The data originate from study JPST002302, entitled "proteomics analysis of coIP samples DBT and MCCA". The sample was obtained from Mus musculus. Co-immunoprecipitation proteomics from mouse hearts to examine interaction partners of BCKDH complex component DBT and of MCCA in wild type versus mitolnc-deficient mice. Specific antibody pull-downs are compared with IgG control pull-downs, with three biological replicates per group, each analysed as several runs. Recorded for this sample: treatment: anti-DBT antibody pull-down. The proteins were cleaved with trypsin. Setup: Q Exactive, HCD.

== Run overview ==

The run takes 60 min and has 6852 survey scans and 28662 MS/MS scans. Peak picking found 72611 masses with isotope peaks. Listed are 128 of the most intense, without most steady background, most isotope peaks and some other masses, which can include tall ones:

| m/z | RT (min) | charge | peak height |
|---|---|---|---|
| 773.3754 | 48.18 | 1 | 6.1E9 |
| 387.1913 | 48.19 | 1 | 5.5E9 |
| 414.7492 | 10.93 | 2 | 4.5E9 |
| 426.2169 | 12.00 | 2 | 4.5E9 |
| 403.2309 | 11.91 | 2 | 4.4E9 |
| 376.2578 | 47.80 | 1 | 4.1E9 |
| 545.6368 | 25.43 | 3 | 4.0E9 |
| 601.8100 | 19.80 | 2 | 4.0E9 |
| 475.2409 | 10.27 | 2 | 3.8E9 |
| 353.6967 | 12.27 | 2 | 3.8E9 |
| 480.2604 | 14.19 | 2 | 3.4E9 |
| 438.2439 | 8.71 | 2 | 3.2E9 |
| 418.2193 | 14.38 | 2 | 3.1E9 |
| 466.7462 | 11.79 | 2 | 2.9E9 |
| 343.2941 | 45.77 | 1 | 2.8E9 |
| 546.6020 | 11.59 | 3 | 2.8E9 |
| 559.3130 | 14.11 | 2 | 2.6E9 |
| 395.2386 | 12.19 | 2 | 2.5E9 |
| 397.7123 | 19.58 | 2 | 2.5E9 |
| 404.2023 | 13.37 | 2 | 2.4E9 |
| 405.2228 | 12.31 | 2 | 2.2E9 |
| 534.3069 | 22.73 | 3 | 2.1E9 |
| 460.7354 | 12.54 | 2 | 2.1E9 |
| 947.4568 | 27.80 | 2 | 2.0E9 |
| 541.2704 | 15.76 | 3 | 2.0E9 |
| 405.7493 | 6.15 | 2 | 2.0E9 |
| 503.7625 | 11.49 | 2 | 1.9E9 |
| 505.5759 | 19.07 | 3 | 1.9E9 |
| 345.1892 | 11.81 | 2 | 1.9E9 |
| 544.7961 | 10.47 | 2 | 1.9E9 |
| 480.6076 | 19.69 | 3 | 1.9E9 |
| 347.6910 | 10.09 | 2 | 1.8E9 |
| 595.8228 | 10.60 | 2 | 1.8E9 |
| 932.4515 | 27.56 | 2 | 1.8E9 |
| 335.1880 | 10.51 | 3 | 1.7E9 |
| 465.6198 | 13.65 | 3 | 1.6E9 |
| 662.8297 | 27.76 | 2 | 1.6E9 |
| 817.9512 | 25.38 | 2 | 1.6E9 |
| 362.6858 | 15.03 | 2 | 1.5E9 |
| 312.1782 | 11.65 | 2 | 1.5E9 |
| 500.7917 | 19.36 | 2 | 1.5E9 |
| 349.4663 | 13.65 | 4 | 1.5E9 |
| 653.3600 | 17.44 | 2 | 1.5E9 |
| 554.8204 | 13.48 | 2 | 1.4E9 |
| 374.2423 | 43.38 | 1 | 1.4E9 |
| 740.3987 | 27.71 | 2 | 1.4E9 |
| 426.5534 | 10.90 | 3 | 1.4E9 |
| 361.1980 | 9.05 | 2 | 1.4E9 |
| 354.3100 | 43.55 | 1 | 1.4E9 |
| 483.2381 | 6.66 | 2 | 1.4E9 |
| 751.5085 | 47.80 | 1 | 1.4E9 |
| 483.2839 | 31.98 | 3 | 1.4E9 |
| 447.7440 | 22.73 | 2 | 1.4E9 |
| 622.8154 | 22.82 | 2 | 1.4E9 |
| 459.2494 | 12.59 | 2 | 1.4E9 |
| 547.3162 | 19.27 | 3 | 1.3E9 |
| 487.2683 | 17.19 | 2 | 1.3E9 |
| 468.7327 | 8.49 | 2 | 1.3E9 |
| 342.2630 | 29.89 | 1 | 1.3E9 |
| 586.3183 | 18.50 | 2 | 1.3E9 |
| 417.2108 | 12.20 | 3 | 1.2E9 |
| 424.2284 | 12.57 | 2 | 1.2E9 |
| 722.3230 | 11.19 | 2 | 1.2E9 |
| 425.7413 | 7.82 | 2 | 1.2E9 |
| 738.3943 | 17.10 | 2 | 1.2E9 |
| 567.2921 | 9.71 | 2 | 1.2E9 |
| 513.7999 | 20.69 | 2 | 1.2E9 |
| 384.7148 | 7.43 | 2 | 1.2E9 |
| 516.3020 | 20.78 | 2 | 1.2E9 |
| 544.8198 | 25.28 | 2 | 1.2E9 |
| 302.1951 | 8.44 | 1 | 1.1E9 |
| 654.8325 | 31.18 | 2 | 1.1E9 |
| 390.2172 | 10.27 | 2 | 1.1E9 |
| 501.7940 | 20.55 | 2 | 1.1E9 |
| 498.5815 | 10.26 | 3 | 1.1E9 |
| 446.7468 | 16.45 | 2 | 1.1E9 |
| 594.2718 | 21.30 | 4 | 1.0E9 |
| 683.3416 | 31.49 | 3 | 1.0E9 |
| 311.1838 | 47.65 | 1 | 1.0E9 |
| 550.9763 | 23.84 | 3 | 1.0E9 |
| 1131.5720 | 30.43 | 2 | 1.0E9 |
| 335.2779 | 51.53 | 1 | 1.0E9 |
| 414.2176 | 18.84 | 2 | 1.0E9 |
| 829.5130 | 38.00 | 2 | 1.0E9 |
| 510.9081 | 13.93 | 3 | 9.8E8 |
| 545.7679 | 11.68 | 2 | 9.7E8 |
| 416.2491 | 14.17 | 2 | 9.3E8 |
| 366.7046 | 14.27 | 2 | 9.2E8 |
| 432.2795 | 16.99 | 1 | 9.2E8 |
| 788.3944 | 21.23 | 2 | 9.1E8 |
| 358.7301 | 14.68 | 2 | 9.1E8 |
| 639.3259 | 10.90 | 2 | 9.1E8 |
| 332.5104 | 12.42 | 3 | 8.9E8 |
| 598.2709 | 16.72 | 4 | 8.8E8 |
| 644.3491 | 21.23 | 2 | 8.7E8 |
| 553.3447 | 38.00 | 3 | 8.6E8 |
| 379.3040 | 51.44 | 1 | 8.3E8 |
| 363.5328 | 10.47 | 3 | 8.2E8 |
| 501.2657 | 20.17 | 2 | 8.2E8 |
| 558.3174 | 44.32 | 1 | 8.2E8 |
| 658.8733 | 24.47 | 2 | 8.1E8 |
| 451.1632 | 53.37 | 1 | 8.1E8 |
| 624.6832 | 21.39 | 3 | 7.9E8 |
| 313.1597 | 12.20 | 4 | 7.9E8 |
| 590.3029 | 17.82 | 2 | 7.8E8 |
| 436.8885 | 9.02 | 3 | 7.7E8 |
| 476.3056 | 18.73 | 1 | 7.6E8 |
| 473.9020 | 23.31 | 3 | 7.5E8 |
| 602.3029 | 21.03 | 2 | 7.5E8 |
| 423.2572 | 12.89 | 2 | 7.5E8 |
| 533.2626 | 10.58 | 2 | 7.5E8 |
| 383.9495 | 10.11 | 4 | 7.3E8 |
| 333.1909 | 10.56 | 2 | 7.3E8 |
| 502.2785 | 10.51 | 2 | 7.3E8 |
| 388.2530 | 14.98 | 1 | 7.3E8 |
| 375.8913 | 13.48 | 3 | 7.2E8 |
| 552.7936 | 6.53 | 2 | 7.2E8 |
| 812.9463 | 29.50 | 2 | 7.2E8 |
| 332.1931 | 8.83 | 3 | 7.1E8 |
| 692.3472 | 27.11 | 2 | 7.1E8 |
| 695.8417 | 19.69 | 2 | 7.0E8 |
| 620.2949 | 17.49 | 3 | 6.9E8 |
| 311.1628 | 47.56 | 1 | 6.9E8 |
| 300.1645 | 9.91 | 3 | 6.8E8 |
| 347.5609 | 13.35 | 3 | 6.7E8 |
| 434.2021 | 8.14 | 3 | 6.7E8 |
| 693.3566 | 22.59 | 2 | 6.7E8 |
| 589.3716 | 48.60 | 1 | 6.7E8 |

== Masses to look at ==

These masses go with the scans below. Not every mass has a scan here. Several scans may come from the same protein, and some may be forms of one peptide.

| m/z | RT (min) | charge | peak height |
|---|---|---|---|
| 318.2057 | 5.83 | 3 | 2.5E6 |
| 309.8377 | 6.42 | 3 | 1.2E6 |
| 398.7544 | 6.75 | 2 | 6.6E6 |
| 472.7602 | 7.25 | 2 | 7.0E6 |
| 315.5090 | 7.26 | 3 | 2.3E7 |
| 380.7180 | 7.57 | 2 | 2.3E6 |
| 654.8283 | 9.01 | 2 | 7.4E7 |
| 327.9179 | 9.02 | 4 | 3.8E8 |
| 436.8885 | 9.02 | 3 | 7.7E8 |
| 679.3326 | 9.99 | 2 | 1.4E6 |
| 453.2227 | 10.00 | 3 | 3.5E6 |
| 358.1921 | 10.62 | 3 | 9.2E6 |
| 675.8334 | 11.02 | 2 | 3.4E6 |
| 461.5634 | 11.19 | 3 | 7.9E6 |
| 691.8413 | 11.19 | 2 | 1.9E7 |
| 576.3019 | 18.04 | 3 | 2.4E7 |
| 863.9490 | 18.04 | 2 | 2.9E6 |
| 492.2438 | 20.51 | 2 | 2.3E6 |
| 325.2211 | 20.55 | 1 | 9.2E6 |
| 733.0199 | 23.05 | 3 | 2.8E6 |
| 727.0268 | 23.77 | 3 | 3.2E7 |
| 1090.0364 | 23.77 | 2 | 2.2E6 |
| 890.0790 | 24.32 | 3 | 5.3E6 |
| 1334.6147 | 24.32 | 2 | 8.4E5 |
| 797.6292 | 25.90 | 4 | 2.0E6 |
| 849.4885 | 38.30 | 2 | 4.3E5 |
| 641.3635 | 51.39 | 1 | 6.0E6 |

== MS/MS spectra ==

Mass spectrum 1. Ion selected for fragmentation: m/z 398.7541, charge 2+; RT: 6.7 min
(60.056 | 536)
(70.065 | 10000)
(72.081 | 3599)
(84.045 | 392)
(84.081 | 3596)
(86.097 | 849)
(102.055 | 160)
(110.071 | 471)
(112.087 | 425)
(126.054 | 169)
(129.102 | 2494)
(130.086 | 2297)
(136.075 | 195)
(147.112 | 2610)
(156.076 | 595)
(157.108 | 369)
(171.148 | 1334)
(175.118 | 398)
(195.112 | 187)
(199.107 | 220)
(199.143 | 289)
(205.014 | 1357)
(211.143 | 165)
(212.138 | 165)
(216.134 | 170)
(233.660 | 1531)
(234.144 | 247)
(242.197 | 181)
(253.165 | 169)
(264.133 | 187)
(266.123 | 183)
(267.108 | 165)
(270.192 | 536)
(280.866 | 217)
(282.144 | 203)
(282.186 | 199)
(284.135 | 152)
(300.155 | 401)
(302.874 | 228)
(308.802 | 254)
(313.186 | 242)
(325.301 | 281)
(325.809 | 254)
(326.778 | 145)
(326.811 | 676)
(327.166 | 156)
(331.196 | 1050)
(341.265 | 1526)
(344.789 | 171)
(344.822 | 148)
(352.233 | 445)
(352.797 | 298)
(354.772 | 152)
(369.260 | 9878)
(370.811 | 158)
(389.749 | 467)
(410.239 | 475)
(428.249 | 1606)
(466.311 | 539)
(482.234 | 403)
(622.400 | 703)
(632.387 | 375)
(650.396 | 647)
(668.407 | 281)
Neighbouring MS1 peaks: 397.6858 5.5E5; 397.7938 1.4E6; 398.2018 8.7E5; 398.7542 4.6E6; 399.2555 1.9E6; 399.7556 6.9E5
Assigned peaks: y1 +K at 147.11, y2 +S at 234.14, y3 +P at 331.20, y4 +P at 428.25, b2 +RL at 270.19, b3 +V at 369.26, b4 +P at 466.31, b4++ at 233.66, b5++ +P at 282.19, b6 +S at 650.40, y1-H2O at 129.10, y1-NH3 at 130.09, y2-H2O at 216.13, y3-H2O at 313.19, y4-H2O at 410.24, b2-NH3 at 253.17, b3-NH3 at 352.23, b6-H2O at 632.39, a2 at 242.20, a3 at 341.27, a6 at 622.40, prec-H2O++ at 389.75, internal PP at 195.11, internal PPS-H2O at 264.13, internal PPS at 282.14, imm. P at 70.07, imm. V at 72.08, imm. K-NH3 at 84.08, imm. L/I at 86.10, imm. R-NH3 at 112.09
Putative peptide: RLVPPSK
Confidence: fairly high

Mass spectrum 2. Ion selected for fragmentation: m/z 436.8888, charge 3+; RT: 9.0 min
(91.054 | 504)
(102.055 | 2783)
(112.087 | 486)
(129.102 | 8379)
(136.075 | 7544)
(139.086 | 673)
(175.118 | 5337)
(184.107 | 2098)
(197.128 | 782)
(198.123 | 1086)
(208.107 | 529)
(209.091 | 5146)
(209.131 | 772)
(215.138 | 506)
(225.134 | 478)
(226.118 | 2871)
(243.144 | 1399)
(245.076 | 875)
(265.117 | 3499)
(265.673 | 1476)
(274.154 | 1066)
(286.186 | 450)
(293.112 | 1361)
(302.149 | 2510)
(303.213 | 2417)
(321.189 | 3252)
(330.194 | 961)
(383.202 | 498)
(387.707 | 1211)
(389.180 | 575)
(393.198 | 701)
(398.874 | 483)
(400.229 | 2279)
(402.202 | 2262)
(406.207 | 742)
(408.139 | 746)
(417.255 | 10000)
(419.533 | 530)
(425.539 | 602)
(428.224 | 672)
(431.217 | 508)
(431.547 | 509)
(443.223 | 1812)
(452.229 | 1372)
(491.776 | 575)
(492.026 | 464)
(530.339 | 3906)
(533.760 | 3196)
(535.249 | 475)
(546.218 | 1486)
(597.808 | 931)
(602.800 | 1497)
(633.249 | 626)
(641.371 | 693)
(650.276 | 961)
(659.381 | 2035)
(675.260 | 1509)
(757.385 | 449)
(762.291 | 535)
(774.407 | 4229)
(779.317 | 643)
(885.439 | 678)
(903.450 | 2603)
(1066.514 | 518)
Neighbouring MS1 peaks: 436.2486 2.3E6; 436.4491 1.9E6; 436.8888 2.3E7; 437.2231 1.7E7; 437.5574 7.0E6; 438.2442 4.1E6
Assigned peaks: y1 +R at 175.12, y2 +K at 303.21, y3 +N at 417.26, y3++ at 209.13, y4 +I at 530.34, y4++ at 265.67, y5 +E at 659.38, y5++ at 330.19, y6 +D at 774.41, y6++ at 387.71, y7 +E at 903.45, y7++ at 452.23, y8 +Y at 1066.51, y8++ at 533.76, y9++ +K at 597.81, y9+++ at 398.87, b2 +NK at 243.14, b3 +Y at 406.21, b4 +E at 535.25, b5 +D at 650.28, b6 +E at 779.32, y2-NH3 at 286.19, y3-NH3 at 400.23, y5-H2O at 641.37, y5-H2O++ at 321.19, y6-NH3 at 757.39, y7-H2O at 885.44, y7-H2O++ at 443.22, b2-H2O at 225.13, b2-NH3 at 226.12, b3-NH3 at 389.18, b5-NH3 at 633.25, b6-NH3 at 762.29, prec-NH3+++ at 431.22, internal ED at 245.08, internal YE-CO at 265.12, internal YE at 293.11, internal YED at 408.14, imm. E at 102.06, imm. R-NH3 at 112.09, imm. Y at 136.08, prec-NH3+++ iso1 at 431.55
Putative peptide: NKYEDEINKR
Confidence: high

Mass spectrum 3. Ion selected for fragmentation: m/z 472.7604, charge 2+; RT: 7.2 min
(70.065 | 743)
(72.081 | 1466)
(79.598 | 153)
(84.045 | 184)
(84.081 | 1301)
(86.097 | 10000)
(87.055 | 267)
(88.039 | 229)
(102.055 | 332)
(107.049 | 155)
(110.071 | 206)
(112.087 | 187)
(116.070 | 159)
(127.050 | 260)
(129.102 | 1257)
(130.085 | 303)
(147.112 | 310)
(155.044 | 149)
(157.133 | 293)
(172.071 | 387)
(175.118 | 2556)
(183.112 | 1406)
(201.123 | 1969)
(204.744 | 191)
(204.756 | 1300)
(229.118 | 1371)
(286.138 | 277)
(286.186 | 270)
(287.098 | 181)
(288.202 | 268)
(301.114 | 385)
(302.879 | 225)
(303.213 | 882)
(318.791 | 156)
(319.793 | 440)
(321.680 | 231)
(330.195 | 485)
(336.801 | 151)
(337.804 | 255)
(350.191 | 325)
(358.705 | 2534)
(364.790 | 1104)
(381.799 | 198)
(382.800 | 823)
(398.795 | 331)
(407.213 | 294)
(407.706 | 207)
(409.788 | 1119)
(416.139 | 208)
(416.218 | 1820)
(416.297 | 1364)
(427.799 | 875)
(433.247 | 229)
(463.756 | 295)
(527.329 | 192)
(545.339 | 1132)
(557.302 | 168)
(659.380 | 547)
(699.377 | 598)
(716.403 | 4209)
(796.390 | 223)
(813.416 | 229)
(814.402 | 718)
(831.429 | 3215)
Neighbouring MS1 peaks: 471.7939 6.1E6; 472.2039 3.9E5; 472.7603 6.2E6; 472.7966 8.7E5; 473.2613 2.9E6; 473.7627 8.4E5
Assigned peaks: y1 +R at 175.12, y2 +K at 303.21, y3 +I at 416.30, y4 +E at 545.34, y5 +N at 659.38, y5++ at 330.20, y6 +G at 716.40, y6++ at 358.71, y7 +D at 831.43, y7++ at 416.22, b2 +LD at 229.12, b3 +G at 286.14, y2-NH3 at 286.19, y4-H2O at 527.33, y5-NH3++ at 321.68, y6-NH3 at 699.38, y6-NH3++ at 350.19, y7-H2O at 813.42, y7-NH3 at 814.40, y7-H2O++ at 407.21, y7-NH3++ at 407.71, a2 at 201.12, prec-H2O++ at 463.76, internal GN at 172.07, internal DGN at 287.10, internal GNE at 301.11, internal DGNE at 416.14, imm. E-H2O at 84.05, imm. K-NH3 at 84.08, imm. L/I at 86.10, imm. N at 87.06, imm. D at 88.04, imm. E at 102.06, imm. R-NH3 at 112.09
Putative peptide: LDGNEIKR
Confidence: high

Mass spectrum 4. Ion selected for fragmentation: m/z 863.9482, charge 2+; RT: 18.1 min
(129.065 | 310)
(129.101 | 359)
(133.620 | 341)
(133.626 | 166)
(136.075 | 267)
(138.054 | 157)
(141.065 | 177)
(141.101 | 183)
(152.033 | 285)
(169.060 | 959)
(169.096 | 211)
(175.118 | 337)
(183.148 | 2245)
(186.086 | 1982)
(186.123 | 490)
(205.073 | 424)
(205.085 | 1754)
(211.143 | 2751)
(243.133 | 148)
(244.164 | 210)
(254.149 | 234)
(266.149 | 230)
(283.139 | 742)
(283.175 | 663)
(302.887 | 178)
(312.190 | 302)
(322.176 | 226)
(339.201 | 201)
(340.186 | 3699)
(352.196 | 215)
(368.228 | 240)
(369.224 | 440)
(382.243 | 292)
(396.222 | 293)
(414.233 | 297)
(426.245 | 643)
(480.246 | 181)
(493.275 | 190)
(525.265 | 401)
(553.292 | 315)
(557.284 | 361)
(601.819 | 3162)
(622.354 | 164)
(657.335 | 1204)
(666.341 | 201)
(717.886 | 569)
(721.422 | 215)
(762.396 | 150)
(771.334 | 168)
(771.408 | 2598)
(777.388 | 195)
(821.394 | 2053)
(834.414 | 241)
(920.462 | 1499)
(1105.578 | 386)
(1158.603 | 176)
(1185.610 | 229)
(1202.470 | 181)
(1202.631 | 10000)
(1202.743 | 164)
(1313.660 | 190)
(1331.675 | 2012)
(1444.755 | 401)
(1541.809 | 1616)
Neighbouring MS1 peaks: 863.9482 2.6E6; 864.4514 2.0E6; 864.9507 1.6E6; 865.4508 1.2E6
Assigned peaks: y1 +R at 175.12, y3 +PP at 369.22, y4 +G at 426.25, y5 +M at 557.28, y7 +YT at 821.39, y8 +V at 920.46, y9 +K(+57.02) at 1105.58, y9++ at 553.29, y10 +P at 1202.63, y10++ at 601.82, y11 +E at 1331.68, y11++ at 666.34, y12 +L at 1444.76, y13 +P at 1541.81, y13++ at 771.41, b2 +GQ at 186.09, b3 +P at 283.14, b4 +L at 396.22, b5 +E at 525.27, y3-NH3 at 352.20, y10-NH3 at 1185.61, y11-H2O at 1313.66, y11-H2O++ at 657.34, y13-H2O++ at 762.40, b2-NH3 at 169.06, a4 at 368.23, internal PL-CO at 183.15, internal PL at 211.14, internal LE at 243.13, internal PK(+57.02) at 283.18, internal PLE-H2O at 322.18, internal QPL at 339.20, internal PLE at 340.19, internal PK(+57.02)V at 382.24, internal PLEPK(+57.02) at 622.35, internal PLEPK(+57.02)V at 721.42, imm. Y at 136.08
Putative peptide: GQPLEPK(+57.02)VYTMGPPR
Confidence: fairly high

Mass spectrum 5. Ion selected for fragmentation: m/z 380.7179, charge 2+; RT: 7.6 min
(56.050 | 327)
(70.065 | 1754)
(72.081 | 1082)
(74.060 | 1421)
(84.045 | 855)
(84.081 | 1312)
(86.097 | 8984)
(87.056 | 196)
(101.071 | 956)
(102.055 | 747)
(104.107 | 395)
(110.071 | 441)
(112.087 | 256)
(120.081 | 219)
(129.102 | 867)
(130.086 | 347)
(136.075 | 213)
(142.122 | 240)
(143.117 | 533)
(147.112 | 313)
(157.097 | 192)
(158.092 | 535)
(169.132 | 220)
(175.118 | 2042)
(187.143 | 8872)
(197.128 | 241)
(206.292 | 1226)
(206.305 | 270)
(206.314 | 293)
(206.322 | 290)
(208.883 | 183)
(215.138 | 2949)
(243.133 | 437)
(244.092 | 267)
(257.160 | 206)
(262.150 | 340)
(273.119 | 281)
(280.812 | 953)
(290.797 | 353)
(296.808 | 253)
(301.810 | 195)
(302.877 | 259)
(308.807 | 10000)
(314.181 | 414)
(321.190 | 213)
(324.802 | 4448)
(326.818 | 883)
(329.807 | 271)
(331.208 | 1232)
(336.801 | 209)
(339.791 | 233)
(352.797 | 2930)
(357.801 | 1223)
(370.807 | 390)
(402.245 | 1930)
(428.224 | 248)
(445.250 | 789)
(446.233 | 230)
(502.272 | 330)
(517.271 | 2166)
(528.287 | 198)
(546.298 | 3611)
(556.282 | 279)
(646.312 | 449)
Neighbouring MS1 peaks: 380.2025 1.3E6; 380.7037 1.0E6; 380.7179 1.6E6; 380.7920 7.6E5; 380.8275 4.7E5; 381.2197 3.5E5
Assigned peaks: y1 +R at 175.12, y3 +GV at 331.21, y4 +N at 445.25, y5 +T at 546.30, b2 +TL at 215.14, y1-NH3 at 158.09, y2-NH3 at 257.16, y3-NH3 at 314.18, y4-NH3 at 428.22, y5-H2O at 528.29, y6-H2O++ at 321.19, b2-H2O at 197.13, a1 at 74.06, a2 at 187.14, internal GV-CO at 129.10, internal GV at 157.10, internal TNG at 273.12, imm. V at 72.08, imm. L/I at 86.10, imm. N at 87.06, imm. R-NH3 at 112.09
Putative peptide: TLTNGVR
Confidence: fairly high

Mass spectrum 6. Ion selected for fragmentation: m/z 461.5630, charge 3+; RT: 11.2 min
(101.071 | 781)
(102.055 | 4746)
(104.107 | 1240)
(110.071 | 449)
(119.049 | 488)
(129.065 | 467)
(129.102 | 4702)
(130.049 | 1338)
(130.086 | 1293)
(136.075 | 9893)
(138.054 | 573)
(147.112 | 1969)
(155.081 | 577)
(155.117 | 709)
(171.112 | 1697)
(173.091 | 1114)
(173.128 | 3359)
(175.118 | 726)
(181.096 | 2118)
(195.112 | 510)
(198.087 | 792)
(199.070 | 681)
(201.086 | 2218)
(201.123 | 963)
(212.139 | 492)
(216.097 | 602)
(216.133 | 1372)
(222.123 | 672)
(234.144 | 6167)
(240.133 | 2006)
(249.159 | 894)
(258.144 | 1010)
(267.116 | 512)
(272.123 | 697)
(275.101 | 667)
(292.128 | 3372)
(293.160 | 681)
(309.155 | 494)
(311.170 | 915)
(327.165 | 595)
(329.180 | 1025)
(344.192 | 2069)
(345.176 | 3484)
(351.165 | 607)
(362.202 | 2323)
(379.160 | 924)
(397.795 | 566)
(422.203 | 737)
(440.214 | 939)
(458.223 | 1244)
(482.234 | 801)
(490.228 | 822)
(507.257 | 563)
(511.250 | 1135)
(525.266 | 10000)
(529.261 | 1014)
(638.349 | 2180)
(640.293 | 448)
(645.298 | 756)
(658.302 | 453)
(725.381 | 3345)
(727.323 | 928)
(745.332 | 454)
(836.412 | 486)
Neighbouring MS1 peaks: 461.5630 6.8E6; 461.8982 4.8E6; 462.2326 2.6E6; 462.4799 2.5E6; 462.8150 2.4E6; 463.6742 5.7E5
Assigned peaks: y1 +K at 147.11, y2 +S at 234.14, y3 +Q at 362.20, y4 +Y at 525.27, y5 +L at 638.35, y6 +S at 725.38, b1 +(+42.01)-S at 130.05, b2 +K at 258.14, b3 +A at 329.18, b4 +E at 458.22, b5 +A at 529.26, b6 +E at 658.30, b7 +S at 745.33, y1-H2O at 129.10, y1-NH3 at 130.09, y2-H2O at 216.13, y3-H2O at 344.19, y3-NH3 at 345.18, y3-NH3++ at 173.09, y4-H2O at 507.26, y7-H2O at 836.41, b2-H2O at 240.13, b3-H2O at 311.17, b4-H2O at 440.21, b6-H2O at 640.29, b7-H2O at 727.32, a1 at 102.06, internal SL-CO at 173.13, internal QS-H2O at 198.09, internal AE at 201.09, internal SL at 201.12, internal QS at 216.10, internal AEA at 272.12, internal YQ at 292.13, internal YQS at 379.16, imm. Q at 101.07, imm. Y at 136.08
Putative peptide: (+42.01)-SKAEAESLYQSK
Confidence: high

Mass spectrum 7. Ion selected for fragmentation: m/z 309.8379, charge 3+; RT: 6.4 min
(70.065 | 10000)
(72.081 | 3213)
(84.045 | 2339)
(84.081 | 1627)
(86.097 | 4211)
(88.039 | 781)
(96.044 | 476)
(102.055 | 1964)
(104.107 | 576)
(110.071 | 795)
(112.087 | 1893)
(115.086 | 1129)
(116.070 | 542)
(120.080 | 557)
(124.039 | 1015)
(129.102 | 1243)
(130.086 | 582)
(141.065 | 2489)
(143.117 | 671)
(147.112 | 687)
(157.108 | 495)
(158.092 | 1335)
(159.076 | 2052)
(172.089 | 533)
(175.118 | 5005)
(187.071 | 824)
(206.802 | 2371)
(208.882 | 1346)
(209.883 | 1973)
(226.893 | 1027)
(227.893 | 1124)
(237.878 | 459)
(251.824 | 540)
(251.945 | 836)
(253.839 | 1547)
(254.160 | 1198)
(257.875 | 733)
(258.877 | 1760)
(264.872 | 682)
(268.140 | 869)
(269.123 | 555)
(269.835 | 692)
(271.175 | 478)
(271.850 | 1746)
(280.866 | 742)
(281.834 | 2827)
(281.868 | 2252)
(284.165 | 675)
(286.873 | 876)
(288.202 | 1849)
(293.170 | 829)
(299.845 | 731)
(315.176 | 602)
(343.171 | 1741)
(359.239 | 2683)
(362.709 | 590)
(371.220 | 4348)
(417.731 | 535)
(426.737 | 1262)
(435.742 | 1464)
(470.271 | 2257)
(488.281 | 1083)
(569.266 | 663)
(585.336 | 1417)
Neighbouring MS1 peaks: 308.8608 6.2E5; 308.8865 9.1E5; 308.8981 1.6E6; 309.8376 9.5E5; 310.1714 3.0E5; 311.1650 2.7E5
Assigned peaks: y1 +R at 175.12, y2 +I at 288.20, y3 +A at 359.24, y4 +E at 488.28, y5 +P at 585.34, y5++ at 293.17, y6++ +R at 371.22, y7++ +Q(+0.98) at 435.74, b2 +GQ(+0.98) at 187.07, b3 +R at 343.17, b3++ at 172.09, b5 +PE at 569.27, y1-H2O at 157.11, y1-NH3 at 158.09, y2-NH3 at 271.18, y4-H2O at 470.27, y5-H2O++ at 284.17, y6-NH3++ at 362.71, y7-H2O++ at 426.74, a2 at 159.08, a3 at 315.18, internal RP at 254.16, imm. P at 70.07, imm. E-H2O at 84.05, imm. L/I at 86.10, imm. E at 102.06, imm. R-NH3 at 112.09
Putative peptide: GQ(+0.98)RPEAIR
Confidence: high

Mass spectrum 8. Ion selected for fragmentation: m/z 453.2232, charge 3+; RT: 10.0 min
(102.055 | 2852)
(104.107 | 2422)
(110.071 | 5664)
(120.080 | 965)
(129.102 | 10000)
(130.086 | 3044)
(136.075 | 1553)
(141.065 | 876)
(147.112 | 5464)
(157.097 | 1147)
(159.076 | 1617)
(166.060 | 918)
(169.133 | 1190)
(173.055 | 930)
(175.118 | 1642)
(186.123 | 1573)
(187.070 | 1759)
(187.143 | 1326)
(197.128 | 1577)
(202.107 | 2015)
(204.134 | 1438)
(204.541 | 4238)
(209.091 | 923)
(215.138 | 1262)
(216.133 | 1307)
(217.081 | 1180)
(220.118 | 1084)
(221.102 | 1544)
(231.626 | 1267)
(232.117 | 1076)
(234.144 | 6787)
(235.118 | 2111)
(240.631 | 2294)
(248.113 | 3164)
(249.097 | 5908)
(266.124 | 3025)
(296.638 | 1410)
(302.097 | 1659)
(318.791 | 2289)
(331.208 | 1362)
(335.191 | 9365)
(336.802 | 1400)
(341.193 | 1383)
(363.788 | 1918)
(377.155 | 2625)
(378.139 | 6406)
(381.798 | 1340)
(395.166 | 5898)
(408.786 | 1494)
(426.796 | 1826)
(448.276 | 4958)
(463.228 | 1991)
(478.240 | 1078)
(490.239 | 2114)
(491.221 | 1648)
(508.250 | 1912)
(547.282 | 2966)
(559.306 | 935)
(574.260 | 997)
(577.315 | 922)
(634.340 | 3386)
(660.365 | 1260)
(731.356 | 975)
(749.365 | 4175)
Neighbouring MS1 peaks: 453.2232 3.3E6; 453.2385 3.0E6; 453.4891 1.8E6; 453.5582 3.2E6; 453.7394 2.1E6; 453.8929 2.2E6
Assigned peaks: y1 +K at 147.11, y2 +S at 234.14, y3 +T at 335.19, y4 +I at 448.28, y5 +E at 577.32, y6 +G at 634.34, y7 +D at 749.37, b2 +QH at 266.12, b3 +E at 395.17, b4 +I at 508.25, y1-H2O at 129.10, y1-NH3 at 130.09, y2-H2O at 216.13, y5-H2O at 559.31, y7-H2O at 731.36, b2-H2O at 248.11, b2-NH3 at 249.10, b3-H2O at 377.16, b3-NH3 at 378.14, b4-H2O at 490.24, b4-NH3 at 491.22, b5-NH3++ at 296.64, internal GE-CO at 159.08, internal DG at 173.06, internal GE at 187.07, internal IT-CO at 187.14, internal IT-H2O at 197.13, internal IT at 215.14, internal TD at 217.08, internal DGE at 302.10, imm. E at 102.06, imm. H at 110.07
Putative peptide: QHEITDGEITSK
Confidence: high

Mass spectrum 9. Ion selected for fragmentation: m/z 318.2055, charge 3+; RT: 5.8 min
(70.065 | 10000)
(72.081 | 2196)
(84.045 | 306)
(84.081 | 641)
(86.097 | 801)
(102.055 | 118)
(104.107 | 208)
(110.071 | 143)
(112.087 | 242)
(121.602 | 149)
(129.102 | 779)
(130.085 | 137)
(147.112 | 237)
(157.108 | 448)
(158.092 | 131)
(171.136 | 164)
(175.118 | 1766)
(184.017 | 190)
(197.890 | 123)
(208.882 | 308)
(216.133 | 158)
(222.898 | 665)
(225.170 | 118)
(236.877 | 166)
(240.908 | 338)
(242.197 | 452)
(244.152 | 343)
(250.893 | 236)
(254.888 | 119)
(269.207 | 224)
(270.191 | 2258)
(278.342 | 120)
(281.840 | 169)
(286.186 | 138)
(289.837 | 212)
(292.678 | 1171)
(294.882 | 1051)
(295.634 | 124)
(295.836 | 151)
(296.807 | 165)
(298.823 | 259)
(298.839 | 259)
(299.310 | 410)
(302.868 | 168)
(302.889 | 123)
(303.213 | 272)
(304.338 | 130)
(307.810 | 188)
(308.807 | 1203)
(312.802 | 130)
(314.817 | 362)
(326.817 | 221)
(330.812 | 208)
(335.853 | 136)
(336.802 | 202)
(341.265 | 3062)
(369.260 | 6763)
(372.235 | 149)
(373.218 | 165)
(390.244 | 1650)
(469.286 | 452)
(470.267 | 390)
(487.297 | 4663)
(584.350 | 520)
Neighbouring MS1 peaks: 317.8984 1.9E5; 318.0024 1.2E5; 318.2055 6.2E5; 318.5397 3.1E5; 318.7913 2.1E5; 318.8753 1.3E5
Relative to scan 1, the neutral mass is about 156.10 Da heavier. Recurring here: that scan's b2 and b3. Shifted by that mass: scan 1's y1 to 303.21 (y2 here), y2 to 390.24 (y3 here), y3 to 487.30 (y4 here), y4 to 584.35 (y5 here).
Assigned peaks: y1 +R at 175.12, y2 +K at 303.21, y3 +S at 390.24, y4 +P at 487.30, y4++ at 244.15, y5 +P at 584.35, y5++ at 292.68, b2 +RL at 270.19, b3 +V at 369.26, y1-H2O at 157.11, y1-NH3 at 158.09, y2-NH3 at 286.19, y3-H2O at 372.24, y3-NH3 at 373.22, y4-H2O at 469.29, y4-NH3 at 470.27, a2 at 242.20, a3 at 341.27, internal SK at 216.13, imm. P at 70.07, imm. V at 72.08, imm. K-NH3 at 84.08, imm. L/I at 86.10, imm. R-NH3 at 112.09
Putative peptide: RLVPPSKR
Confidence: high

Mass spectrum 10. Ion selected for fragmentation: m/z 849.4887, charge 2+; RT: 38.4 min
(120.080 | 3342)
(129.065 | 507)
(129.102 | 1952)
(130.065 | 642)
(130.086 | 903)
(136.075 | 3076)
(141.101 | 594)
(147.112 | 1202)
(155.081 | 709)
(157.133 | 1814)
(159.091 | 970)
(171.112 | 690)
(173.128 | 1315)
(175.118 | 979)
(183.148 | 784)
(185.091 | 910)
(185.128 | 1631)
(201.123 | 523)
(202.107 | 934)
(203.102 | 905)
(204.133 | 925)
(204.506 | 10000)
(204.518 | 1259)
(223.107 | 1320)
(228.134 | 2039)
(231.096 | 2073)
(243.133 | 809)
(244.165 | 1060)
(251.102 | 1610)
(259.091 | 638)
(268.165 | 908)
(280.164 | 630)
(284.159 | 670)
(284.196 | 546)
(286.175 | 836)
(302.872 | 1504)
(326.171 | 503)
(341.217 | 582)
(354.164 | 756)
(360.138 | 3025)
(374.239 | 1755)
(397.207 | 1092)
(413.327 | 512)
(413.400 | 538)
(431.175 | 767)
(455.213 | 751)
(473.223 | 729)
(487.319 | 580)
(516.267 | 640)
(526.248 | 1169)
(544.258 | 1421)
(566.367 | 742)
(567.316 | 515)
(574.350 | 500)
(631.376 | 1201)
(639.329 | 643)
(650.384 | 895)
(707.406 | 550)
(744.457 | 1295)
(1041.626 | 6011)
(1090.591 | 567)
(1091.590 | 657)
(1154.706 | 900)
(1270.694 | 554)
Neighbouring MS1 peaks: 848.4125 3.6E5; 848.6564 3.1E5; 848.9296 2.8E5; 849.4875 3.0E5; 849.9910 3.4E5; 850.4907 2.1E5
Assigned peaks: y1 +K at 147.11, y2 +G at 204.13, y4 +GL at 374.24, y5 +I at 487.32, y6 +S at 574.35, y7 +G at 631.38, y8 +L at 744.46, y11 +PSL at 1041.63, y12 +L at 1154.71, b2 +AI at 185.13, b3 +T at 286.18, b5 +Q(+0.98)E at 544.26, y1-H2O at 129.10, y1-NH3 at 130.09, b3-H2O at 268.17, b4-H2O at 397.21, b5-H2O at 526.25, b6-H2O at 639.33, a2 at 157.13, a5 at 516.27, internal GLG at 228.13, internal LLG at 284.20, internal IGLG at 341.22, internal TQ(+0.98)E at 360.14, internal ITQ(+0.98)E at 473.22
Putative peptide: AITQ(+0.98)ELPSLLGSIGLGK
Confidence: high

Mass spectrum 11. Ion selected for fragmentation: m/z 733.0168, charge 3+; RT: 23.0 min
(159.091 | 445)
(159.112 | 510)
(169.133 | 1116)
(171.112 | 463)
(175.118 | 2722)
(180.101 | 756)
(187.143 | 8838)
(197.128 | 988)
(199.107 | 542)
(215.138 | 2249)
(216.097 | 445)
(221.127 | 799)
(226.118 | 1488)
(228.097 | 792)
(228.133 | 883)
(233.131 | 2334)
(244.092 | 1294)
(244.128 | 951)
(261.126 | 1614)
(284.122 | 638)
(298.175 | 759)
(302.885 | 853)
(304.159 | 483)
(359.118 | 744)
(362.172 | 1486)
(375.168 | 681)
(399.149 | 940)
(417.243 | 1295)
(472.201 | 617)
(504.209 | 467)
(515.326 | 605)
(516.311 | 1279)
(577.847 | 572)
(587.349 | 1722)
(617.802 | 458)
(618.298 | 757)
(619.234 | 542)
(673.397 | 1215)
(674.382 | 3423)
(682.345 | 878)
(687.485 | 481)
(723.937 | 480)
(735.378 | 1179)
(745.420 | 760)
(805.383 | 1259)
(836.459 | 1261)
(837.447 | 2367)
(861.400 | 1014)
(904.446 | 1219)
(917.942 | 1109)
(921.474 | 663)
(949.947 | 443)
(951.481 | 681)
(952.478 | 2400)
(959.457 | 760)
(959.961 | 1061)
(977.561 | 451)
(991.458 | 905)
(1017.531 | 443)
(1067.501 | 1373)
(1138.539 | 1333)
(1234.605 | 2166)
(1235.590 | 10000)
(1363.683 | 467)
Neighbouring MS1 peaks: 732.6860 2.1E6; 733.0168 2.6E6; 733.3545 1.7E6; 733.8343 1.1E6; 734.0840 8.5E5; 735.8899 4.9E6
Assigned peaks: y1 +R at 175.12, y2 +Q(+0.98) at 304.16, y3 +L at 417.24, y4 +V at 516.31, y5 +A at 587.35, y6 +S at 674.38, y7 +Y at 837.45, y8 +D at 952.48, y9 +D at 1067.50, y10 +A at 1138.54, y11 +P at 1235.59, y11++ at 618.30, y12 +K at 1363.68, y12++ at 682.35, y15++ +NED at 861.40, y16++ +L at 917.94, y17++ +M(+15.99) at 991.46, b2 +TL at 215.14, b3 +M(+15.99) at 362.17, y17-CH4SO++ at 959.46, b2-H2O at 197.13, b3-CH4SO at 298.18, a2 at 187.14, internal AV at 171.11, internal NE-CO at 216.10, internal LN at 228.13, internal LM(+15.99)-CO at 233.13, internal NE at 244.09, internal DK at 244.13, internal LM(+15.99) at 261.13, internal PAD at 284.12, internal NED at 359.12, internal M(+15.99)LN at 375.17, internal PADD at 399.15, internal LNED at 472.20, internal M(+15.99)LNE at 504.21, y17-CH4SO++ iso1 at 959.96
Putative peptide: TLM(+15.99)LNEDKPADDYSAVLQ(+0.98)R isolated at M+1
Confidence: fairly high

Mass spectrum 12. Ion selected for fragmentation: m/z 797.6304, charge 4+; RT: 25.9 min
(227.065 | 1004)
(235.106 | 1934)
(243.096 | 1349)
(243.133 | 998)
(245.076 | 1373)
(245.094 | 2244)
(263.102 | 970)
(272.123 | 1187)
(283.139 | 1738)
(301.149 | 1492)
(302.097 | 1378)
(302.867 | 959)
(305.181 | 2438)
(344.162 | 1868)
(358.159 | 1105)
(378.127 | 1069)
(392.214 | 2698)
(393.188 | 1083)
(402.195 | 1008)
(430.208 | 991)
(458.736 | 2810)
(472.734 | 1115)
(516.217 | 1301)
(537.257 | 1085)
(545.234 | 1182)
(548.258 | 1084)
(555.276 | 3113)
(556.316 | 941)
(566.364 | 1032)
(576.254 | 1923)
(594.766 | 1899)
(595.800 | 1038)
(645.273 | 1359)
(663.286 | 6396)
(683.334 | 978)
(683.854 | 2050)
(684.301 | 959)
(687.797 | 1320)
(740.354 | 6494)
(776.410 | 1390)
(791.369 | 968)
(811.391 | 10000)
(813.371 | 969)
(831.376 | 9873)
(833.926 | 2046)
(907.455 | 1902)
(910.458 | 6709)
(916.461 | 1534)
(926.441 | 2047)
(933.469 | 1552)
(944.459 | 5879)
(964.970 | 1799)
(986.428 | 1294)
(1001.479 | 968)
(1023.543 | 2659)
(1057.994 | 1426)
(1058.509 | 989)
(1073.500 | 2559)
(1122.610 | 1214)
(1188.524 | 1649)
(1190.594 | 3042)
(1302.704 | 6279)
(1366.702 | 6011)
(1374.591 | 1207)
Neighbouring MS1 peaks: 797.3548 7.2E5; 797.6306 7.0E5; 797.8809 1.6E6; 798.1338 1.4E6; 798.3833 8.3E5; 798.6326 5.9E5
Assigned peaks: y3 +TGK at 305.18, y4 +S at 392.21, y5 +Y at 555.28, y6 +Q at 683.33, y7 +G at 740.35, y8 +A at 811.39, y9 +V at 910.46, y10 +L at 1023.54, y11 +V at 1122.61, y13 +PM(+15.99) at 1366.70, y13++ at 683.85, y15++ +GK at 776.41, y16++ +D at 833.93, y17++ +F at 907.46, y18++ +D at 964.97, y20++ +DA at 1057.99, b5 at 576.25, b6 +S at 663.29, b8 +PA at 831.38, b9 +L at 944.46, b9++ at 472.73, b10 +E at 1073.50, b10++ at 537.26, b11 +D at 1188.52, b11++ at 594.77, b13 +AD at 1374.59, b13++ at 687.80, y13-CH4SO at 1302.70, b6-H2O at 645.27, b8-H2O at 813.37, b9-H2O at 926.44, a5 at 548.26, a9 at 916.46, internal ED-H2O at 227.07, internal SF at 235.11, internal LE at 243.13, internal ED at 245.08, internal PM(+15.99) at 245.09, internal DF at 263.10, internal DGK at 301.15, internal DAD at 302.10, internal PM(+15.99)V at 344.16, internal LED at 358.16, internal DFD at 378.13, internal HSPA at 393.19, internal GKPM(+15.99) at 430.21, internal PM(+15.99)VLV at 556.32
Putative peptide: FGSFHSPALEDADFDGKPM(+15.99)VLVAGQYSTGK
Confidence: high

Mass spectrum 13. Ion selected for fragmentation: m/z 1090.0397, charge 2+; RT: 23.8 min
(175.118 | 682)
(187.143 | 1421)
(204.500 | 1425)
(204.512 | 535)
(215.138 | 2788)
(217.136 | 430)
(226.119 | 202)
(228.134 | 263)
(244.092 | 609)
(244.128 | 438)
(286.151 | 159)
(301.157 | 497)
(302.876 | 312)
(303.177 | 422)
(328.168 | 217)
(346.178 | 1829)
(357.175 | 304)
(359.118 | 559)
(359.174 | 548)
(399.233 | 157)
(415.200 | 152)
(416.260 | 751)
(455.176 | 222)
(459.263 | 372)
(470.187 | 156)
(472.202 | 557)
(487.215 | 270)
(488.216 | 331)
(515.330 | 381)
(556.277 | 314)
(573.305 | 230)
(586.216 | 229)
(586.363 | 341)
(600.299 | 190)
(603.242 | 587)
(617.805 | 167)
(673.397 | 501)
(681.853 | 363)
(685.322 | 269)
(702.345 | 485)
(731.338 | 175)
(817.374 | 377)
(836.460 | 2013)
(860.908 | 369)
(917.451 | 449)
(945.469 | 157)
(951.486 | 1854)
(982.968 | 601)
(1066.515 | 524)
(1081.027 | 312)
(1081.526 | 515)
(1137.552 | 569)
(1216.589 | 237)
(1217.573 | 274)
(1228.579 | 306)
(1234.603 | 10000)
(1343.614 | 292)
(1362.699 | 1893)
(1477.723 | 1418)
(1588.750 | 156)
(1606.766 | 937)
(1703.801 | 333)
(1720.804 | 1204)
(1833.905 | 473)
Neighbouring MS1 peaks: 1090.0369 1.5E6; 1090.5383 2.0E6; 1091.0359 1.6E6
Assigned peaks: y1 +R at 175.12, y2 +Q at 303.18, y3 +L at 416.26, y4 +V at 515.33, y5 +A at 586.36, y6 +S at 673.40, y7 +Y at 836.46, y8 +D at 951.49, y9 +D at 1066.52, y10 +A at 1137.55, y11 +P at 1234.60, y11++ at 617.81, y12 +K at 1362.70, y12++ at 681.85, y13 +D at 1477.72, y14 +E at 1606.77, y15 +N at 1720.80, y15++ at 860.91, y16 +L at 1833.91, y16++ at 917.45, y17++ +M at 982.97, b2 +TL at 215.14, b3 +M at 346.18, b4 +L at 459.26, b5 +N at 573.31, b6 +E at 702.35, b7 +D at 817.37, b8 +K at 945.47, b11 +PAD at 1228.58, b12 +D at 1343.61, y2-NH3 at 286.15, y3-NH3 at 399.23, y11-H2O at 1216.59, y11-NH3 at 1217.57, y14-H2O at 1588.75, b3-H2O at 328.17, b5-NH3 at 556.28, b6-NH3 at 685.32, a2 at 187.14, prec-H2O++ at 1081.03, prec-NH3++ at 1081.53, internal LN at 228.13, internal NE at 244.09, internal DK at 244.13, internal LNE at 357.18, internal NED at 359.12, internal MLN at 359.17, internal LNED at 472.20, internal NEDK at 487.22, internal MLNE at 488.22
Putative peptide: TLMLNEDKPADDYSAVLQR
Confidence: high

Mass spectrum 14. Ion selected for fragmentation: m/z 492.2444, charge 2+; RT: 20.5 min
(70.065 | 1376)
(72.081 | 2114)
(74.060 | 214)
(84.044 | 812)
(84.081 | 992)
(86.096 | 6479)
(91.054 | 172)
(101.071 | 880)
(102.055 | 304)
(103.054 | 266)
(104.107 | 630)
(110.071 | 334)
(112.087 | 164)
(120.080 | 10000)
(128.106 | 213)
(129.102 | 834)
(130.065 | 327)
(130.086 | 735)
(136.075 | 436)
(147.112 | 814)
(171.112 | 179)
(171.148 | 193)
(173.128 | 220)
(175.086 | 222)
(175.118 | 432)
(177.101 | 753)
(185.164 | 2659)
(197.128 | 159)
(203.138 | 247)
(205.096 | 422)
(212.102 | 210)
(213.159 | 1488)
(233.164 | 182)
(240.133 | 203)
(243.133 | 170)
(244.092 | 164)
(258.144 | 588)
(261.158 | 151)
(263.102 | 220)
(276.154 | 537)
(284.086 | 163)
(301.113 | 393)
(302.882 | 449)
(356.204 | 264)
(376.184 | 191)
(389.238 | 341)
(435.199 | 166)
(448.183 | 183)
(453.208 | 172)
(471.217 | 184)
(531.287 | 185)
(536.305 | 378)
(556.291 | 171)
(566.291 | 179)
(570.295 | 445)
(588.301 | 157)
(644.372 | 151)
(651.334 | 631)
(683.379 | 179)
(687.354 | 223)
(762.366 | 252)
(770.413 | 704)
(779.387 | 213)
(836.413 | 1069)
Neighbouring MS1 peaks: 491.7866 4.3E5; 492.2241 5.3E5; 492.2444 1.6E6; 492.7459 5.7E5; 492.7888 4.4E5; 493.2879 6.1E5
Assigned peaks: y1 +K at 147.11, y2 +E at 276.15, y3 +L at 389.24, y4 +F at 536.31, y5 +N(+0.98) at 651.33, y6 +Q at 779.39, y7 +G at 836.41, b2 +FG at 205.10, b4 +QN(+0.98) at 448.18, y1-H2O at 129.10, y1-NH3 at 130.09, y2-H2O at 258.14, y6-NH3 at 762.37, a2 at 177.10, internal FL-CO at 233.16, internal LE at 243.13, internal QN(+0.98) at 244.09, internal FL at 261.16, internal N(+0.98)F at 263.10, internal GQN(+0.98) at 301.11, internal N(+0.98)FL at 376.18, imm. E-H2O at 84.04, imm. K-NH3 at 84.08, imm. L/I at 86.10, imm. Q at 101.07, imm. E at 102.06, imm. F at 120.08
Putative peptide: FGQN(+0.98)FLEK
Confidence: high

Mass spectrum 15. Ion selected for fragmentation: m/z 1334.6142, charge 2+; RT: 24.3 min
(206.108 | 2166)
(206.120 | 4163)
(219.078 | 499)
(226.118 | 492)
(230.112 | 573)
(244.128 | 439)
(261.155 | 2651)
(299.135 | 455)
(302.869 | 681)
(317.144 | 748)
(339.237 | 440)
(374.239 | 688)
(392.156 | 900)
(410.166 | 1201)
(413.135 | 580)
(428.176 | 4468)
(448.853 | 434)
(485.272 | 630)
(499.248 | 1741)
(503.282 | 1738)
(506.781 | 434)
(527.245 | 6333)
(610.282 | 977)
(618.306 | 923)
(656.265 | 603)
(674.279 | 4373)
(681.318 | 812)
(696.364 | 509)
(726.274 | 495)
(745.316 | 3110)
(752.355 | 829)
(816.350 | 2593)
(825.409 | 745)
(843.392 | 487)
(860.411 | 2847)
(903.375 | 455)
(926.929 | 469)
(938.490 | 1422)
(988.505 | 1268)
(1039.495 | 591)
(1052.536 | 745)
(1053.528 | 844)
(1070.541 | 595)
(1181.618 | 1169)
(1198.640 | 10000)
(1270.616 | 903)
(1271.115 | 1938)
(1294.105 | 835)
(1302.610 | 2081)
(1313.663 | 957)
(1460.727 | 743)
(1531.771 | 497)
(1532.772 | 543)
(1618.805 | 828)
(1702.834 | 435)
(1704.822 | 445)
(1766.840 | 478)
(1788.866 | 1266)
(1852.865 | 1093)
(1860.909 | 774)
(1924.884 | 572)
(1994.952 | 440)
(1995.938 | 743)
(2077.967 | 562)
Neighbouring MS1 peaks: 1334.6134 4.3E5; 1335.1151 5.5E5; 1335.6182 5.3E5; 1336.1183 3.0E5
Assigned peaks: y2 +NK at 261.16, y3 +I at 374.24, y4 +E at 503.28, y5 +D at 618.31, y7 +NQ at 860.41, y8 +K at 988.51, y10 +PL at 1198.64, y11 +D at 1313.66, y12 +F at 1460.73, y13 +A at 1531.77, y14 +S at 1618.81, y16 +SM(+15.99) at 1852.87, y16++ at 926.93, y18 +AA at 1994.95, b4 at 428.18, b5 +V at 527.25, b6 +M(+15.99) at 674.28, b7 +A at 745.32, b8 +A at 816.35, b9 +S at 903.38, y2-NH3 at 244.13, y4-H2O at 485.27, y10-NH3 at 1181.62, y16-CH4SO at 1788.87, y19-CH4SO at 2077.97, b4-H2O at 410.17, b6-CH4SO at 610.28, b6-H2O at 656.27, b7-CH4SO at 681.32, b8-CH4SO at 752.36, a5 at 499.25, prec-CH4SO++ at 1302.61, internal M(+15.99)A at 219.08, internal TQ at 230.11, internal STQ-H2O at 299.14, internal STQ at 317.14, internal PLK at 339.24, internal PLKNQD at 696.36, y13 iso1 at 1532.77
Putative peptide: (-17.03)-QSTQVM(+15.99)AASM(+15.99)SAFDPLKNQDEINK
Confidence: high

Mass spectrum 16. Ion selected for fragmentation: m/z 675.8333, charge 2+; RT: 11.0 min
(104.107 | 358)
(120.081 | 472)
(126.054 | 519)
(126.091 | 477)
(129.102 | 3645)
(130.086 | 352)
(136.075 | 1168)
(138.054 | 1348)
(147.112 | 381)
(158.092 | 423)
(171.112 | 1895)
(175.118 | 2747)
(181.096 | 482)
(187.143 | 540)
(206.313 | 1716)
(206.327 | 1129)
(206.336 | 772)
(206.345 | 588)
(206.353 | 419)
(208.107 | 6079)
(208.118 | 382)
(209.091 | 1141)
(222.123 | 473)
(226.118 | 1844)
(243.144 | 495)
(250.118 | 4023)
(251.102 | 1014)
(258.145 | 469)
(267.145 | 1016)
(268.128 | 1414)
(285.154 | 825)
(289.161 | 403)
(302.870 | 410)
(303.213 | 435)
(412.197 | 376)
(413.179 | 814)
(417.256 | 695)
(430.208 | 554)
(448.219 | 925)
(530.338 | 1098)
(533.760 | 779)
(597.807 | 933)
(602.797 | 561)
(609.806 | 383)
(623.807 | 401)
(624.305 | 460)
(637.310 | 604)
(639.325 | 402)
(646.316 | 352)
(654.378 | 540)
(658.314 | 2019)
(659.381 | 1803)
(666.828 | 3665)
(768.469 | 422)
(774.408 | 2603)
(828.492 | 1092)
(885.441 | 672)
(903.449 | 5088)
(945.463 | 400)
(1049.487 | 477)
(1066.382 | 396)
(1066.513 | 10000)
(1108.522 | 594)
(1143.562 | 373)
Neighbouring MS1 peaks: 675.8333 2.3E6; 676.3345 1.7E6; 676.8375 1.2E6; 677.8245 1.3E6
Relative to scan 2, the neutral mass is about 42.01 Da heavier. Shared peaks include that scan's y3, y4, y5, y6, y7, y8, y8++ and y9++. Shifted by that mass: scan 2's b2 to 285.15, b3 to 448.22.
Assigned peaks: y1 +R at 175.12, y2 +K at 303.21, y3 +N at 417.26, y4 +I at 530.34, y5 +E at 659.38, y6 +D at 774.41, y7 +E at 903.45, y8 +Y at 1066.51, y8++ at 533.76, y9++ +K at 597.81, b2 +(+42.01)-NK at 285.15, b3 +Y at 448.22, y1-NH3 at 158.09, y7-H2O at 885.44, y8-NH3 at 1049.49, b2-H2O at 267.15, b2-NH3 at 268.13, b3-H2O at 430.21, prec-H2O++ at 666.83, internal NK at 243.14, imm. Y at 136.08
Putative peptide: (+42.01)-NKYEDEINKR
Confidence: fairly high
Other possibilities: NK(+42.01)YEDEINKR - very low
Localization is not certain.

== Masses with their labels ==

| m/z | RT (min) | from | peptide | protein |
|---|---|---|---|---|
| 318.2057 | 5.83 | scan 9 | RLVPPSKR | Ehd2 |
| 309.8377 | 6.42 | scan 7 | GQ(+0.98)RPEAIR | Ehd2 |
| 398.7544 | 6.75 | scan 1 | RLVPPSK | Ehd2 |
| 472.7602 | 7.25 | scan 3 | LDGNEIKR | Fmod |
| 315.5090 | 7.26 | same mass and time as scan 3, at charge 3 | LDGNEIKR | Fmod |
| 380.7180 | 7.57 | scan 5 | TLTNGVR | - |
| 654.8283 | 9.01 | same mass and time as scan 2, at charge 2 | NKYEDEINKR | KRT1 of Homo sapiens (or a close relative), a contaminant |
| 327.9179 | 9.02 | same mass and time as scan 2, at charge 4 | NKYEDEINKR | KRT1 of Homo sapiens (or a close relative), a contaminant |
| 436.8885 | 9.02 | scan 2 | NKYEDEINKR | KRT1 of Homo sapiens (or a close relative), a contaminant |
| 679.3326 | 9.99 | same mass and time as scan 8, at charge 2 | QHEITDGEITSK | Srl |
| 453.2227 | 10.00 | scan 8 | QHEITDGEITSK | Srl |
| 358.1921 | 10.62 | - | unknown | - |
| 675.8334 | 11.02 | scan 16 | (+42.01)-NKYEDEINKR (site uncertain) | KRT1 of Homo sapiens (or a close relative), a contaminant |
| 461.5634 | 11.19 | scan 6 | (+42.01)-SKAEAESLYQSK | KRT1 of Homo sapiens (or a close relative), a contaminant |
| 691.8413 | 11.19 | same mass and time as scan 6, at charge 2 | (+42.01)-SKAEAESLYQSK | KRT1 of Homo sapiens (or a close relative), a contaminant |
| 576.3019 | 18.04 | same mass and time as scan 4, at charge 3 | GQPLEPK(+57.02)VYTMGPPR | - |
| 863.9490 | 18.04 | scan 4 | GQPLEPK(+57.02)VYTMGPPR | - |
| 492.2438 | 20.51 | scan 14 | FGQN(+0.98)FLEK | Srl |
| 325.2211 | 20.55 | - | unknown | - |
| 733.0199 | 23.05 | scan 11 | TLM(+15.99)LNEDKPADDYSAVLQ(+0.98)R isolated at M+1 | Srl |
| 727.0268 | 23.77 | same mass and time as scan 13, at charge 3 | TLMLNEDKPADDYSAVLQR | Srl |
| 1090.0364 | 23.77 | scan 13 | TLMLNEDKPADDYSAVLQR | Srl |
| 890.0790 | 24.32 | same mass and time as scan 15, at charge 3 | (-17.03)-QSTQVM(+15.99)AASM(+15.99)SAFDPLKNQDEINK | Tfg |
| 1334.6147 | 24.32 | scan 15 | (-17.03)-QSTQVM(+15.99)AASM(+15.99)SAFDPLKNQDEINK | Tfg |
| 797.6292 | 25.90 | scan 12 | FGSFHSPALEDADFDGKPM(+15.99)VLVAGQYSTGK | Ehd2 |
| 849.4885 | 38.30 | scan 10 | AITQ(+0.98)ELPSLLGSIGLGK | Srl |
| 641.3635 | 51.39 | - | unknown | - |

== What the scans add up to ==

- Scans 1, 7, 9 and 12: 4 peptides of EH domain-containing protein 2 (Ehd2, Q8BH64). These scans cover residues 12-19, 42-71 and 529-536 of its 543 residues.
- Scans 2, 6 and 16: 2 peptides of Keratin, type II cytoskeletal 1 (KRT1, P04264, Homo sapiens), a common contaminant. These scans cover residues 268-277 and 365-376 of its 644 residues. 1 of the peptides could also come from a close relative.
- Scans 8, 10, 11, 13 and 14: 4 peptides of Sarcalumenin (Srl, Q7TQ48). These scans cover residues 40-58, 81-92, 164-171 and 433-449 of its 472 residues.